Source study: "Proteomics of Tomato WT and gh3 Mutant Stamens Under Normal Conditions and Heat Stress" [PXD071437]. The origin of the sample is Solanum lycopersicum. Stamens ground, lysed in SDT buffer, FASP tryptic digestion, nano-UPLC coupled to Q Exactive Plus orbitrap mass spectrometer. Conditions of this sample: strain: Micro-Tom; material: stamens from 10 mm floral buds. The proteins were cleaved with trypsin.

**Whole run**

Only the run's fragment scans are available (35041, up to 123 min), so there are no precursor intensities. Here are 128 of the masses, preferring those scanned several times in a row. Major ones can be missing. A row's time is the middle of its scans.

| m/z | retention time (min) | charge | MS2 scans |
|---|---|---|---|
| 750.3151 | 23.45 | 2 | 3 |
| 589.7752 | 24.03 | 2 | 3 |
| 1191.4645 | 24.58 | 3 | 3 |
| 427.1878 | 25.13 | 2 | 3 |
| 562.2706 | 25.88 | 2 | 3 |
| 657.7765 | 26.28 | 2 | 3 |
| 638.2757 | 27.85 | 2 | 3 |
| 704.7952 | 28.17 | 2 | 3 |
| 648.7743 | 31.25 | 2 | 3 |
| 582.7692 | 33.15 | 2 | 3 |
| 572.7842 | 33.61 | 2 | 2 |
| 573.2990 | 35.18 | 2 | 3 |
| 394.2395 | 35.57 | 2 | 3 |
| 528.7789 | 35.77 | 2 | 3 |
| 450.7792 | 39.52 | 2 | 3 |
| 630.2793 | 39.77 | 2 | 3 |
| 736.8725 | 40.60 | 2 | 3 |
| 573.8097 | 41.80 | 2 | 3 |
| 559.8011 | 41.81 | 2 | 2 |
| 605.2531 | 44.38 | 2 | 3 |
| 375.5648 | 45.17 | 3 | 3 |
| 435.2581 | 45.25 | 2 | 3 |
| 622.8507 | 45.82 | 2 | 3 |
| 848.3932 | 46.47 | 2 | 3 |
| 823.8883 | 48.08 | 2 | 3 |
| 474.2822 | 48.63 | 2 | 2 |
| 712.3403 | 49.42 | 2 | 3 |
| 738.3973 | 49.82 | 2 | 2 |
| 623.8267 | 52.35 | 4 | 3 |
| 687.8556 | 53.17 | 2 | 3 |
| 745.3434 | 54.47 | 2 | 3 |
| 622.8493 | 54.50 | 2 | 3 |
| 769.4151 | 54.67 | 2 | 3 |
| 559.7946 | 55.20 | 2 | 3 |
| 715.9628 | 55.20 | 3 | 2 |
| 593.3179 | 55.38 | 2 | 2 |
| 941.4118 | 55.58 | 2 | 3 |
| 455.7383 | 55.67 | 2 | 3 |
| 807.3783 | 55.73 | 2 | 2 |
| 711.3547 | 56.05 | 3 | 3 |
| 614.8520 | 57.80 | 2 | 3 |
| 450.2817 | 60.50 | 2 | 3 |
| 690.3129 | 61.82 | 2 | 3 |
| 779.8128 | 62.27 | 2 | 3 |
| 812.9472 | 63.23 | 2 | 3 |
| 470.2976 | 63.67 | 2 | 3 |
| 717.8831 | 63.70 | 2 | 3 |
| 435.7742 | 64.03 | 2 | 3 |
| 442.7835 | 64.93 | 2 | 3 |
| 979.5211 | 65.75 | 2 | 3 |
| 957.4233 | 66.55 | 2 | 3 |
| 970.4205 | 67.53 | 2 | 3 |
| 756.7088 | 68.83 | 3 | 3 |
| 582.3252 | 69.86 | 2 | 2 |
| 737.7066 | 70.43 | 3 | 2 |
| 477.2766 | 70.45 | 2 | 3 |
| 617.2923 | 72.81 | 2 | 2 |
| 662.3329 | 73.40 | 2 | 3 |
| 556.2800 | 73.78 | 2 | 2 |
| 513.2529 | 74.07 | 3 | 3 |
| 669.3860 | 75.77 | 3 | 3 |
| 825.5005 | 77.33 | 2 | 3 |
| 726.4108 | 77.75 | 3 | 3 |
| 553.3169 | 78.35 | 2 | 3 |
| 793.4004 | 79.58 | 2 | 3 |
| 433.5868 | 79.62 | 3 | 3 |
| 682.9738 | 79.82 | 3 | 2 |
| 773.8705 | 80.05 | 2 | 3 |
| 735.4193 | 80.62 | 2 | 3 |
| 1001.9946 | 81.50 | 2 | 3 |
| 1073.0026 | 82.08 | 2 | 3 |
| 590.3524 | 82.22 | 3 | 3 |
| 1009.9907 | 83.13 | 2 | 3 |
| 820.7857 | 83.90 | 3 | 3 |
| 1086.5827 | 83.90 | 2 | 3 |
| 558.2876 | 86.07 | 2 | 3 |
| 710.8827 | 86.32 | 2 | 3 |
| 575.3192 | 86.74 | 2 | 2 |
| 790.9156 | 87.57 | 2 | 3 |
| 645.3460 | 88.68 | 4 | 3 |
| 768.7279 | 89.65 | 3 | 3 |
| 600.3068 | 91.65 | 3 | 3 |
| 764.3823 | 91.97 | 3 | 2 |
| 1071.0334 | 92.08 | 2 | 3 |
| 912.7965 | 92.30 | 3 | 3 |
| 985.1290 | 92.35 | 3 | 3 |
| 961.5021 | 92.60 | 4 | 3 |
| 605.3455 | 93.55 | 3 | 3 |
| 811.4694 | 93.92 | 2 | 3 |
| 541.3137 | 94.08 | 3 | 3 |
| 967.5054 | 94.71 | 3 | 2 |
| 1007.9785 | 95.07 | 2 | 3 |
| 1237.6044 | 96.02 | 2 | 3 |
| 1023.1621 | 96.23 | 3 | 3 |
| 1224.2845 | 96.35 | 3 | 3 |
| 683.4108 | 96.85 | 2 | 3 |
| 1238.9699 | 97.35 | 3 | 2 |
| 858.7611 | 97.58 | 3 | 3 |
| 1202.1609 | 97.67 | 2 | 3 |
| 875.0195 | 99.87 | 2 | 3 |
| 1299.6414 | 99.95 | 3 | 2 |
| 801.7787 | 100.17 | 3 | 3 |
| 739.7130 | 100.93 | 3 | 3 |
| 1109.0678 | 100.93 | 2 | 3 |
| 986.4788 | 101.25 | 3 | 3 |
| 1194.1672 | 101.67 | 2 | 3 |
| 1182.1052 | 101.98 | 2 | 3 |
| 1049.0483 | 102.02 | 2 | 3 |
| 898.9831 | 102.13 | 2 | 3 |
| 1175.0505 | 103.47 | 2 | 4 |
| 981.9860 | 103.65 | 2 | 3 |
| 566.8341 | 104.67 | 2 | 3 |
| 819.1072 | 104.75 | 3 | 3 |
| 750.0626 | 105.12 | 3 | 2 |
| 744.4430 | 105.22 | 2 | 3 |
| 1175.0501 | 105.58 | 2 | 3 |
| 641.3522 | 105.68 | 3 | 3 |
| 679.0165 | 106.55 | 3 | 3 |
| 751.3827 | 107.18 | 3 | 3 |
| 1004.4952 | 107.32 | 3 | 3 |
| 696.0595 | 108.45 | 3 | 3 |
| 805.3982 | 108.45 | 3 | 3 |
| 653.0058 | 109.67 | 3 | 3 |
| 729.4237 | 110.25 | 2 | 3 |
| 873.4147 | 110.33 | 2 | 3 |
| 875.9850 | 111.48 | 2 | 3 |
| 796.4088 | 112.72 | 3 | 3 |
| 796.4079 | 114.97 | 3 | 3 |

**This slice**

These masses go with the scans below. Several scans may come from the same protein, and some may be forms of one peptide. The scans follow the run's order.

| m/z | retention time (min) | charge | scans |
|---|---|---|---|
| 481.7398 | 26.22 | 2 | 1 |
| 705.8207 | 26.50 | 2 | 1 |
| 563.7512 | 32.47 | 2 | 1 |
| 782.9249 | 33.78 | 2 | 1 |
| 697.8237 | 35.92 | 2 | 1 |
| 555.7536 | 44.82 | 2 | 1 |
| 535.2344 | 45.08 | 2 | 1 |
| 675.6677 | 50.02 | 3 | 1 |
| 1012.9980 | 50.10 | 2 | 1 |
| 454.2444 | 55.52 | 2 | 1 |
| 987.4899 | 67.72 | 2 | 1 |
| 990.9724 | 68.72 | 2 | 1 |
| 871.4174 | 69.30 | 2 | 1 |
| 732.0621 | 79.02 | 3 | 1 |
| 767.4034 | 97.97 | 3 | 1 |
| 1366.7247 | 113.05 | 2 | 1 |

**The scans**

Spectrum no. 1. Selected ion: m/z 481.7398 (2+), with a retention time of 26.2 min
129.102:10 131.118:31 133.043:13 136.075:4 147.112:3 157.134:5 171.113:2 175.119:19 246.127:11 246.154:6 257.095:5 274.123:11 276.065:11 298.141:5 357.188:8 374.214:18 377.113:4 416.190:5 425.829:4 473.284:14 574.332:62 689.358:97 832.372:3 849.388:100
Candidates:
1) IC[Carbamidomethyl]DTVQAR (confident)
From: Pyrophosphate--fructose 6-phosphate 1-phosphotransferase subunit alpha (LOC101246811, A0A3Q7JDF2)
Ions assigned: {"133.043": "imm. C(cam)", "175.119": "y1", "246.127": "a2", "246.154": "y2", "274.123": "b2", "276.065": "int C[Carbamidomethyl]D", "357.188": "y3-NH3", "374.214": "y3", "377.113": "int C[Carbamidomethyl]DT", "416.190": "y7-H2O++", "473.284": "y4", "574.332": "y5", "689.358": "y6", "832.372": "y7-NH3", "849.388": "y7"}

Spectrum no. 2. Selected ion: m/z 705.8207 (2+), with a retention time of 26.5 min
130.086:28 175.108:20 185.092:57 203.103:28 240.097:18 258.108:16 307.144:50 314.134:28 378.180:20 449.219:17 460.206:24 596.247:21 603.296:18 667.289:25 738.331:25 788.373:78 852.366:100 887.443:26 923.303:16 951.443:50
Candidates:
1) TTEQVNAAM[Oxidation]AAC[Carbamidomethyl]K (confident)
From: Pyrophosphate--fructose 6-phosphate 1-phosphotransferase subunit alpha (LOC101246811, A0A3Q7JDF2)
Ions assigned: {"130.086": "y1-NH3", "175.108": "a2", "185.092": "b2-H2O", "203.103": "b2", "240.097": "int EQ-H2O", "258.108": "int EQ", "307.144": "y2", "314.134": "b3-H2O", "378.180": "y3", "449.219": "y4", "460.206": "b4", "596.247": "y5", "603.296": "y6-CH4SO", "667.289": "y6", "738.331": "y7", "788.373": "y8-CH4SO", "852.366": "y8", "887.443": "y9-CH4SO", "951.443": "y9"}

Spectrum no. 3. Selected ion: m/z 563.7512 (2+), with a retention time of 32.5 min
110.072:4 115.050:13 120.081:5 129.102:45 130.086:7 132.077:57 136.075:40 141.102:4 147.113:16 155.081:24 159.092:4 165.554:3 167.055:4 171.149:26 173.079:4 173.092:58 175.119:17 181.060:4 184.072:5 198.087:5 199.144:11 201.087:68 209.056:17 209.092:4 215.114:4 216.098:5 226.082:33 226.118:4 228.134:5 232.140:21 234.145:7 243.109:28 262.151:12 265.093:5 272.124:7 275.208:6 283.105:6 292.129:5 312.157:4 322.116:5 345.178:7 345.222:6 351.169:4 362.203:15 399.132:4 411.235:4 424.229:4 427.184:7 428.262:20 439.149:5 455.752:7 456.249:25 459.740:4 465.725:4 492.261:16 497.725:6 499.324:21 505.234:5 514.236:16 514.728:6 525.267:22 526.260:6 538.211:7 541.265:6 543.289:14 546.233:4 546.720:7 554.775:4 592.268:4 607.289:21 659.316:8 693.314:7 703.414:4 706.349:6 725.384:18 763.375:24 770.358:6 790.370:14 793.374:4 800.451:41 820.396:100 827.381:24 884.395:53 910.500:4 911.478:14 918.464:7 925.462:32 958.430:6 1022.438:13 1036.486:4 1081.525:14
Candidates:
1) NQGGYDM[Oxidation]LGR (confident)
From: Pyrophosphate--fructose 6-phosphate 1-phosphotransferase subunit alpha (LOC101246811, A0A3Q7JDF2)
Ions assigned: {"136.075": "imm. Y", "175.119": "y1", "215.114": "a2", "226.082": "b2-NH3", "232.140": "y2", "243.109": "b2", "283.105": "b3-NH3", "345.222": "y3", "428.262": "y4-CH4SO", "492.261": "y4", "497.725": "y9-H2O++", "543.289": "y5-CH4SO", "607.289": "y5", "706.349": "y6-CH4SO", "763.375": "y7-CH4SO", "770.358": "y6", "820.396": "y8-CH4SO", "827.381": "y7", "884.395": "y8"}
Apparently also in the isolation window: KVGMADGPAAPTSGADSR (3+), giving y2 262.151, y5 505.234, y6 592.268, b7 659.316, y7 693.314, y8 790.370

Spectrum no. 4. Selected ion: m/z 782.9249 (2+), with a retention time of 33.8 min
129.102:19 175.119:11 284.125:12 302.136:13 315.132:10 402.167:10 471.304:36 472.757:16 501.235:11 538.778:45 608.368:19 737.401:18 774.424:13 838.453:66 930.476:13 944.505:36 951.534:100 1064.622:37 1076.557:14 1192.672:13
Candidates:
1) VSDAQIITEHPAKR (confident)
From: Pyrophosphate--fructose 6-phosphate 1-phosphotransferase subunit alpha (LOC101246811, A0A3Q7JDF2)
Ions assigned: {"175.119": "y1", "284.125": "b3-H2O", "302.136": "b3", "315.132": "int DAQ", "471.304": "y4", "501.235": "b5", "538.778": "b10-H2O++", "608.368": "y5", "737.401": "y6", "774.424": "precursor-NH3++", "838.453": "y7", "951.534": "y8", "1064.622": "y9", "1076.557": "b10-H2O", "1192.672": "y10"}

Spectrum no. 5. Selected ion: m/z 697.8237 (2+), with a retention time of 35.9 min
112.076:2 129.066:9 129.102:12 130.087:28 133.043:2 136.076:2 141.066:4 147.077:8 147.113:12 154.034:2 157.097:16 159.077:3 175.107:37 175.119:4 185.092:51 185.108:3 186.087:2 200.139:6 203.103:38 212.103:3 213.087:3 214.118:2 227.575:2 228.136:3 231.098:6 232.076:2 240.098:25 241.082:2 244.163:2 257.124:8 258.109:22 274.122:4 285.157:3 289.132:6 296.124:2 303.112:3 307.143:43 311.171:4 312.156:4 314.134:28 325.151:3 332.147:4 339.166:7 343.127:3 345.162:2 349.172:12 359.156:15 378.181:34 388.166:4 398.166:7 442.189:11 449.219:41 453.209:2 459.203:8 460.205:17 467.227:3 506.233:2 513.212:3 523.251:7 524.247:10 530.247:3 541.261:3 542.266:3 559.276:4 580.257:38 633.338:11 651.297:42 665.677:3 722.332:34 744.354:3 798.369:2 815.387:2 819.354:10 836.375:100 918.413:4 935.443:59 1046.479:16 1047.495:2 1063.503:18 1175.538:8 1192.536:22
Against scan 2, this peptide measures about 15.99 Da lighter. The peaks in common include that scan's b2, b4, y2, y3 and y4. Shifted by that mass: that scan's y5 to 580.257, y6 to 651.297, y7 to 722.332, y8 to 836.375, y9 to 935.443.
Candidates:
1) TTEQVNAAMAAC[Carbamidomethyl]K (confident)
From: Pyrophosphate--fructose 6-phosphate 1-phosphotransferase subunit alpha (LOC101246811, A0A3Q7JDF2)
Ions assigned: {"129.102": "y1-H2O", "130.087": "y1-NH3", "133.043": "imm. C(cam)", "147.113": "y1", "175.107": "a2", "185.092": "b2-H2O", "186.087": "int NA", "200.139": "int QV-CO", "203.103": "b2", "213.087": "int TE-H2O", "214.118": "int VN", "228.136": "int QV", "231.098": "int TE", "232.076": "int AC[Carbamidomethyl]", "240.098": "int EQ-H2O", "257.124": "int NAA", "258.109": "int EQ", "274.122": "int AAM", "285.157": "int VNA", "289.132": "y2-H2O", "303.112": "int AAC[Carbamidomethyl]", "307.143": "y2", "314.134": "b3-H2O", "332.147": "b3", "345.162": "int AAMA", "359.156": "int TEQ", "378.181": "y3", "388.166": "int NAAM", "442.189": "b4-H2O", "449.219": "y4", "460.205": "b4", "541.261": "b5-H2O", "559.276": "b5", "580.257": "y5", "651.297": "y6", "722.332": "y7", "744.354": "b7", "798.369": "b8-NH3", "815.387": "b8", "819.354": "y8-NH3", "836.375": "y8", "918.413": "y9-NH3", "935.443": "y9", "1046.479": "y10-NH3", "1063.503": "y10", "1192.536": "y11"}

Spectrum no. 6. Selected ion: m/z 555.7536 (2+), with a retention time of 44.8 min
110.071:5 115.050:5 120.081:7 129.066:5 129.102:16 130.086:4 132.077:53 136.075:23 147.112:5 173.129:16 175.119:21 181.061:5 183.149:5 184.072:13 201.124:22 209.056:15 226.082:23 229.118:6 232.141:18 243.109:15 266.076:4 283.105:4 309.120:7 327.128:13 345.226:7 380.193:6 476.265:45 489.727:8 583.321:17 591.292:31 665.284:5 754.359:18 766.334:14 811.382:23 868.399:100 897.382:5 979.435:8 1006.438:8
Against scan 3, the neutral mass is about 16.00 Da lighter. Shared peaks include scan 3's b2, y1, y2 and y3. Shifted by that mass: that scan's y4 to 476.265, y5 to 591.292, y6 to 754.359, y7 to 811.382, y8 to 868.399.
Candidates:
1) NQGGYDMLGR (confident)
From: Pyrophosphate--fructose 6-phosphate 1-phosphotransferase subunit alpha (LOC101246811, A0A3Q7JDF2)
Ions assigned: {"115.050": "int GG", "136.075": "imm. Y", "175.119": "y1", "226.082": "b2-NH3", "232.141": "y2", "243.109": "b2", "283.105": "b3-NH3", "345.226": "y3", "476.265": "y4", "489.727": "y9-H2O++", "591.292": "y5", "754.359": "y6", "811.382": "y7", "868.399": "y8", "979.435": "y9-NH3"}

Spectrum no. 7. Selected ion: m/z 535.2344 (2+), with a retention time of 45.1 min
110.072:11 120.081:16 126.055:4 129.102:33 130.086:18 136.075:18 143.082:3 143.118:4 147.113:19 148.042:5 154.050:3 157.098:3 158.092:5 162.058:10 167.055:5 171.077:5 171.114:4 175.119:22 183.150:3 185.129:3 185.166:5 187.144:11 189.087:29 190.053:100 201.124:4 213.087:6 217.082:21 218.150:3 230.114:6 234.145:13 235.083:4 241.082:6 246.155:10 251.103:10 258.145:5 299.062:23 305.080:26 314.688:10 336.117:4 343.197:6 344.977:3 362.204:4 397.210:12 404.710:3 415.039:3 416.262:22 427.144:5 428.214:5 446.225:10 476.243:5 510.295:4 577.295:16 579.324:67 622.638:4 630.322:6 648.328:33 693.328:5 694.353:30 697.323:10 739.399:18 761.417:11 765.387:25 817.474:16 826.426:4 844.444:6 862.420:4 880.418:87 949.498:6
Candidates:
1) [Acetyl]-M[Oxidation]DADYGIAR (confident)
From: Pyrophosphate--fructose 6-phosphate 1-phosphotransferase subunit alpha (LOC101246811, A0A3Q7JDF2)
Ions assigned: {"136.075": "imm. Y", "143.118": "int GI-CO", "158.092": "y1-NH3", "162.058": "a1", "171.114": "int GI", "175.119": "y1", "185.129": "int IA", "190.053": "b1", "241.082": "b2-CH4SO", "246.155": "y2", "305.080": "b2", "336.117": "int DYG", "416.262": "y4", "427.144": "b4-CH4SO", "579.324": "y5", "694.353": "y6", "765.387": "y7", "880.418": "y8"}
Apparently also in the isolation window: TTKDPISTLATNGASK (3+), giving y1 147.113, y2 234.145, y4 362.204, b4 446.225, y5 476.243, y6 577.295, y7 648.328, y8 761.417, b8 844.444, y10 949.498

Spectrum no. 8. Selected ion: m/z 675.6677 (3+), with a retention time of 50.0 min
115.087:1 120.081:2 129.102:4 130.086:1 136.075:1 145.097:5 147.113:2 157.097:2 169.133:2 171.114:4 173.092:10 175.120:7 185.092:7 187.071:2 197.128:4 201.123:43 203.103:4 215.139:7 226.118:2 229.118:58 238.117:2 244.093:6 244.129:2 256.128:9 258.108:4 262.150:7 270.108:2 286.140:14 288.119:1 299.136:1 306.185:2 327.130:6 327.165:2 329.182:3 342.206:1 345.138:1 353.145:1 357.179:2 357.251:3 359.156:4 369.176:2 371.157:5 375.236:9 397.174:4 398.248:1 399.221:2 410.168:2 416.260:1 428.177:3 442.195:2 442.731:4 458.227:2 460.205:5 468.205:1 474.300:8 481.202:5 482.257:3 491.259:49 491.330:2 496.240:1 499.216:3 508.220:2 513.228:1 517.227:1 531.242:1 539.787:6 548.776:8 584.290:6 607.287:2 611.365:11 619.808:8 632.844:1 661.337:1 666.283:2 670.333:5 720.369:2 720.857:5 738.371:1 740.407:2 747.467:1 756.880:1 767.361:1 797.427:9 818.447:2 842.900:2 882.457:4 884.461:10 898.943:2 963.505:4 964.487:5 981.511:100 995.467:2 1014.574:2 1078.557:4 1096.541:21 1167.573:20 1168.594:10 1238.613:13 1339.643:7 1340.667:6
Candidates:
1) VELGDATTAADPSGEHVISR (confident)
From: Pyrophosphate--fructose 6-phosphate 1-phosphotransferase subunit alpha (LOC101246811, A0A3Q7JDF2)
Ions assigned: {"145.097": "int AT-CO", "157.097": "int PS-CO", "171.114": "int LG", "173.092": "int AT", "175.120": "y1", "185.092": "int PS", "187.071": "int DA", "201.123": "a2", "203.103": "int TT", "226.118": "int TAA-H2O", "229.118": "b2", "244.093": "int GDA", "244.129": "int TAA", "258.108": "int AAD", "262.150": "y2", "270.108": "int DAT-H2O", "286.140": "int LGD", "288.119": "int DAT", "306.185": "y5++", "342.206": "b3", "345.138": "int GDAT", "357.179": "int LGDA", "359.156": "int TAAD", "371.157": "int ADPS", "375.236": "y3", "399.221": "b4", "442.731": "y8++", "474.300": "y4", "482.257": "y9-H2O++", "491.259": "y9++", "496.240": "b5-H2O", "548.776": "y10++", "584.290": "y11++", "607.287": "int PSGEHV", "611.365": "y5", "619.808": "y12++", "661.337": "y13-H2O++", "670.333": "y13++", "720.857": "y14++", "740.407": "y6", "797.427": "y7", "884.461": "y8", "898.943": "y18++", "963.505": "y9-H2O", "964.487": "y9-NH3", "981.511": "y9", "1096.541": "y10", "1167.573": "y11", "1238.613": "y12", "1339.643": "y13"}

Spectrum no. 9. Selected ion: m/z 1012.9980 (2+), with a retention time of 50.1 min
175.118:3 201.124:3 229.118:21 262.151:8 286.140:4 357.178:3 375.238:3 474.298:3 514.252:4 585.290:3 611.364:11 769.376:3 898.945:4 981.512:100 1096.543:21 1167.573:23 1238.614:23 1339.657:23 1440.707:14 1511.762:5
Same neutral mass as scan 8, in a different charge state and at about the same time. The peaks in common include scan 8's y4, y5, y9, y10, y11, y12, y13 and y18++.
Candidates:
1) VELGDATTAADPSGEHVISR (confident)
From: Pyrophosphate--fructose 6-phosphate 1-phosphotransferase subunit alpha (LOC101246811, A0A3Q7JDF2)
Ions assigned: {"175.118": "y1", "201.124": "a2", "229.118": "b2", "262.151": "y2", "286.140": "int LGD", "357.178": "int LGDA", "375.238": "y3", "474.298": "y4", "514.252": "b5", "585.290": "b6", "611.364": "y5", "769.376": "b8-H2O", "898.945": "y18++", "981.512": "y9", "1096.543": "y10", "1167.573": "y11", "1238.614": "y12", "1339.657": "y13", "1440.707": "y14", "1511.762": "y15"}

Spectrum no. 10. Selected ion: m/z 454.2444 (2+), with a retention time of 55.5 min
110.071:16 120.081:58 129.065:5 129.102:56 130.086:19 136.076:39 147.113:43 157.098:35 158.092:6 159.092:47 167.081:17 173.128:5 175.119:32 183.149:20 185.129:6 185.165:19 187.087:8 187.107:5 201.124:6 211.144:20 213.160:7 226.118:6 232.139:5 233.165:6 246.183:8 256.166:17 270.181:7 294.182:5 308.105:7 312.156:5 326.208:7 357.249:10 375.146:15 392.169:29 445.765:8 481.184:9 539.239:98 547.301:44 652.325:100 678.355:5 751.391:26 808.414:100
Candidates:
1) VGVLFC[Carbamidomethyl]GR (confident)
From: a variant or close relative of Pyrophosphate--fructose 6-phosphate 1-phosphotransferase subunit alpha (LOC101246811, A0A3Q7JDF2)
Ions assigned: {"120.081": "imm. F", "129.102": "a2", "157.098": "b2", "158.092": "y1-NH3", "175.119": "y1", "185.165": "int VL-CO", "213.160": "int VL", "232.139": "y2", "256.166": "b3", "270.181": "int GVL", "308.105": "int FC[Carbamidomethyl]", "375.146": "y3-NH3", "392.169": "y3", "539.239": "y4", "652.325": "y5", "751.391": "y6", "808.414": "y7"}

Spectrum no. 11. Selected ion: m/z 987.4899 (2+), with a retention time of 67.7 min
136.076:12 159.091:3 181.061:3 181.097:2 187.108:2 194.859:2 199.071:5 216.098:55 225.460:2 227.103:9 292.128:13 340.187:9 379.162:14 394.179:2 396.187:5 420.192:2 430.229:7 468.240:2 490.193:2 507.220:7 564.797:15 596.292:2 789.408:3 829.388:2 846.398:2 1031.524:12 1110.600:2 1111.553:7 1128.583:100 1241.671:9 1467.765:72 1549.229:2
Candidates:
1) SQYQPELPPC[Carbamidomethyl]LQGTTVR (fairly confident)
From: Pyrophosphate--fructose 6-phosphate 1-phosphotransferase subunit alpha (LOC101246811, A0A3Q7JDF2)
Ions assigned: {"136.076": "imm. Y", "199.071": "b2-NH3", "216.098": "b2", "227.103": "int PE", "292.128": "int QY", "340.187": "int PEL", "379.162": "b3", "490.193": "b4-NH3", "507.220": "b4", "564.797": "y10++", "789.408": "y14-H2O++", "846.398": "b7", "1031.524": "y9", "1111.553": "y10-NH3", "1128.583": "y10", "1241.671": "y11", "1467.765": "y13"}

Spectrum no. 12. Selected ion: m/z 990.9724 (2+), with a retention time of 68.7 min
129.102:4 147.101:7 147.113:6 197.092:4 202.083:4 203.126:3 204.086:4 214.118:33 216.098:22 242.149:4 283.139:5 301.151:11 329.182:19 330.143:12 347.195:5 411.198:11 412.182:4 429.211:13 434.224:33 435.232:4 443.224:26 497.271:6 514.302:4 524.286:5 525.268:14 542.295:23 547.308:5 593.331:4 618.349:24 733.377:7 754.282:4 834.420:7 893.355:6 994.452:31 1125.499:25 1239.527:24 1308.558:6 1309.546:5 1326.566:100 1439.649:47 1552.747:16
Candidates:
1) VNSQLISNMC[Carbamidomethyl]TDALSAEK (confident)
From: Pyrophosphate--fructose 6-phosphate 1-phosphotransferase subunit alpha (LOC101246811, A0A3Q7JDF2)
Ions assigned: {"129.102": "y1-H2O", "147.113": "y1", "197.092": "b2-NH3", "202.083": "int NS", "214.118": "b2", "216.098": "int SQ", "242.149": "int QL", "283.139": "b3-H2O", "301.151": "b3", "329.182": "y3-H2O", "330.143": "int NSQ", "347.195": "y3", "411.198": "b4-H2O", "412.182": "b4-NH3", "429.211": "b4", "434.224": "y4", "443.224": "int NSQL", "514.302": "a5", "524.286": "b5-H2O", "525.268": "b5-NH3", "542.295": "b5", "547.308": "y5", "618.349": "y6", "733.377": "y7", "834.420": "y8", "994.452": "y9", "1125.499": "y10", "1239.527": "y11", "1308.558": "y12-H2O", "1309.546": "y12-NH3", "1326.566": "y12", "1439.649": "y13", "1552.747": "y14"}

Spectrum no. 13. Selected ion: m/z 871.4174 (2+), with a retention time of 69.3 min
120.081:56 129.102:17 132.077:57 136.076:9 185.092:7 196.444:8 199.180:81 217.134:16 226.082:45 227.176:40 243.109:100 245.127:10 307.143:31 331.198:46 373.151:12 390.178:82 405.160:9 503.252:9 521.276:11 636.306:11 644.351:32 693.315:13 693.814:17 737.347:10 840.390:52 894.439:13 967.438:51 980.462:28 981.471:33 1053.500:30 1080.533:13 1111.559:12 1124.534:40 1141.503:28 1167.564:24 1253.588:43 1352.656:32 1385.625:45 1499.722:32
Candidates:
1) NQFVEANVGFDTIC[Carbamidomethyl]K (confident)
From: a variant or close relative of Pyrophosphate--fructose 6-phosphate 1-phosphotransferase subunit alpha (LOC101246811, A0A3Q7JDF2)
Ions assigned: {"120.081": "imm. F", "129.102": "y1-H2O", "226.082": "b2-NH3", "243.109": "b2", "307.143": "y2", "373.151": "b3-NH3", "390.178": "b3", "521.276": "y4", "636.306": "y5", "840.390": "y7", "1053.500": "y9", "1124.534": "y10", "1253.588": "y11", "1352.656": "y12", "1499.722": "y13"}

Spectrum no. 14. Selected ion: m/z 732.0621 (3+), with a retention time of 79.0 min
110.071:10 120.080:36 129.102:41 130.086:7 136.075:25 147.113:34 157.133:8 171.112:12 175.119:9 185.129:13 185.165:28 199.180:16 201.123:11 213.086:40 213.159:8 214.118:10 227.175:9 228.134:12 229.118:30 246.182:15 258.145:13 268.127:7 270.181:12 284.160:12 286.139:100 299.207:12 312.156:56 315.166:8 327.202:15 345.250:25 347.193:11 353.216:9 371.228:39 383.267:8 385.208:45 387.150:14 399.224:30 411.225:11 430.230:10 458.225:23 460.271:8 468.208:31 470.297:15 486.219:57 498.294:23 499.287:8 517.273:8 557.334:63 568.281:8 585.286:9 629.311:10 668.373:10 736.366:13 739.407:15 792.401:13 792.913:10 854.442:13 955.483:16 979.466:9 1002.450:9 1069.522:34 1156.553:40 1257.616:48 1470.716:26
Candidates:
1) LDGLVIIGGVTSNTDAAHLAEK (confident)
From: a variant or close relative of Pyrophosphate--fructose 6-phosphate 1-phosphotransferase subunit alpha (LOC101246811, A0A3Q7JDF2)
Ions assigned: {"110.071": "imm. H", "129.102": "y1-H2O", "130.086": "y1-NH3", "147.113": "y1", "201.123": "a2", "214.118": "int GGV", "228.134": "int IGG", "229.118": "b2", "258.145": "a3", "268.127": "b3-H2O", "270.181": "int GLV", "286.139": "b3", "315.166": "int GGVT", "327.202": "int IGGV", "347.193": "y3", "371.228": "a4", "383.267": "int GLVI", "385.208": "int DGLV", "399.224": "b4", "460.271": "y4", "470.297": "a5", "498.294": "b5", "629.311": "y12++", "668.373": "y6", "739.407": "y7", "792.401": "y16++", "854.442": "y8", "955.483": "y9", "1069.522": "y10", "1156.553": "y11", "1257.616": "y12", "1470.716": "y15"}

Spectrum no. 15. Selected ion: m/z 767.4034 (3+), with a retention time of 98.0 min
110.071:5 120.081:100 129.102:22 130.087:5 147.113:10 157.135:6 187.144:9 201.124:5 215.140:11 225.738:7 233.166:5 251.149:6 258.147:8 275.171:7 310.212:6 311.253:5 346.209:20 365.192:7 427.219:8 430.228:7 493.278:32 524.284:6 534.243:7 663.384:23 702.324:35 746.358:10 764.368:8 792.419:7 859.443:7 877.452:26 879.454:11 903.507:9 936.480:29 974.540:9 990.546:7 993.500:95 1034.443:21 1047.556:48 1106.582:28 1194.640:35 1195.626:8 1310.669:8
Candidates:
1) IHNPNSTLLGFLGGSEGLFAQK (confident)
From: Pyrophosphate--fructose 6-phosphate 1-phosphotransferase subunit alpha (LOC101246811, A0A3Q7JDF2)
Ions assigned: {"110.071": "imm. H", "120.081": "imm. F", "129.102": "y1-H2O", "130.087": "y1-NH3", "147.113": "y1", "187.144": "int TL-CO", "215.140": "int TL", "251.149": "b2", "258.147": "y2-NH3", "275.171": "y2", "346.209": "y3", "365.192": "b3", "430.228": "b8-H2O++", "493.278": "y4", "524.284": "b10++", "663.384": "y6", "746.358": "b7-H2O", "764.368": "b7", "792.419": "y7", "859.443": "b8-H2O", "877.452": "b8", "879.454": "y8", "936.480": "y9", "990.546": "b9", "993.500": "y10", "1047.556": "b10", "1106.582": "y11", "1194.640": "b11", "1310.669": "y13"}

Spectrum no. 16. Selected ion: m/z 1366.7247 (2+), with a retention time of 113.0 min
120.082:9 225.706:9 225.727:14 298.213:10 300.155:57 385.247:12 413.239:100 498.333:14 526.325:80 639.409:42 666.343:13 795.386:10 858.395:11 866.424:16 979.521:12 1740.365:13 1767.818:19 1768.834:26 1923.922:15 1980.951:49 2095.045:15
Candidates:
1) LDALIIIGGVTSNTDAAQLAETFAEAK (fairly confident)
From: Pyrophosphate--fructose 6-phosphate 1-phosphotransferase subunit alpha (LOC101246811, A0A3Q7JDF2)
Ions assigned: {"120.082": "imm. F", "298.213": "int ALI", "300.155": "b3", "385.247": "a4", "413.239": "b4", "526.325": "b5", "639.409": "b6", "666.343": "y6", "795.386": "y7", "866.424": "y8", "979.521": "y9", "1767.818": "y17", "1768.834": "y17 isotope", "1923.922": "y19", "1980.951": "y20"}

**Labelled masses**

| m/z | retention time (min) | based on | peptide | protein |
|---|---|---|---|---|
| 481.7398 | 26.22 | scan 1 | IC[Carbamidomethyl]DTVQAR | Pyrophosphate--fructose 6-phosphate 1-phosphotransferase subunit alpha (A0A3Q7JDF2) |
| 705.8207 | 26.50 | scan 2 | TTEQVNAAM[Oxidation]AAC[Carbamidomethyl]K | Pyrophosphate--fructose 6-phosphate 1-phosphotransferase subunit alpha (A0A3Q7JDF2) |
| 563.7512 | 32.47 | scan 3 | NQGGYDM[Oxidation]LGR | Pyrophosphate--fructose 6-phosphate 1-phosphotransferase subunit alpha (A0A3Q7JDF2) |
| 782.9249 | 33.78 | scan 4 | VSDAQIITEHPAKR | Pyrophosphate--fructose 6-phosphate 1-phosphotransferase subunit alpha (A0A3Q7JDF2) |
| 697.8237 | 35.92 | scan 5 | TTEQVNAAMAAC[Carbamidomethyl]K | Pyrophosphate--fructose 6-phosphate 1-phosphotransferase subunit alpha (A0A3Q7JDF2) |
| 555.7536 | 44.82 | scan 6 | NQGGYDMLGR | Pyrophosphate--fructose 6-phosphate 1-phosphotransferase subunit alpha (A0A3Q7JDF2) |
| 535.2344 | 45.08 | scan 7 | [Acetyl]-M[Oxidation]DADYGIAR | Pyrophosphate--fructose 6-phosphate 1-phosphotransferase subunit alpha (A0A3Q7JDF2) |
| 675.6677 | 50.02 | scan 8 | VELGDATTAADPSGEHVISR | Pyrophosphate--fructose 6-phosphate 1-phosphotransferase subunit alpha (A0A3Q7JDF2) |
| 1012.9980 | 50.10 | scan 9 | VELGDATTAADPSGEHVISR | Pyrophosphate--fructose 6-phosphate 1-phosphotransferase subunit alpha (A0A3Q7JDF2) |
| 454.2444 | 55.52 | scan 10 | VGVLFC[Carbamidomethyl]GR | a variant or close relative of Pyrophosphate--fructose 6-phosphate 1-phosphotransferase subunit alpha (A0A3Q7JDF2) |
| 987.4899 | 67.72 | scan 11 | SQYQPELPPC[Carbamidomethyl]LQGTTVR | Pyrophosphate--fructose 6-phosphate 1-phosphotransferase subunit alpha (A0A3Q7JDF2) |
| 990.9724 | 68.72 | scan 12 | VNSQLISNMC[Carbamidomethyl]TDALSAEK | Pyrophosphate--fructose 6-phosphate 1-phosphotransferase subunit alpha (A0A3Q7JDF2) |
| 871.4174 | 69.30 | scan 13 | NQFVEANVGFDTIC[Carbamidomethyl]K | a variant or close relative of Pyrophosphate--fructose 6-phosphate 1-phosphotransferase subunit alpha (A0A3Q7JDF2) |
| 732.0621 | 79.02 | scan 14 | LDGLVIIGGVTSNTDAAHLAEK | a variant or close relative of Pyrophosphate--fructose 6-phosphate 1-phosphotransferase subunit alpha (A0A3Q7JDF2) |
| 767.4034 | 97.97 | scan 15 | IHNPNSTLLGFLGGSEGLFAQK | Pyrophosphate--fructose 6-phosphate 1-phosphotransferase subunit alpha (A0A3Q7JDF2) |
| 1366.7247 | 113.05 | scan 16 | LDALIIIGGVTSNTDAAQLAETFAEAK | Pyrophosphate--fructose 6-phosphate 1-phosphotransferase subunit alpha (A0A3Q7JDF2) |

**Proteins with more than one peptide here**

- Scans 1, 2, 3, 4, 5, 6, 7, 8, 9, 10, 11, 12, 13, 14, 15 and 16: 13 peptides of Pyrophosphate--fructose 6-phosphate 1-phosphotransferase subunit alpha (LOC101246811, A0A3Q7JDF2) or of its close relatives.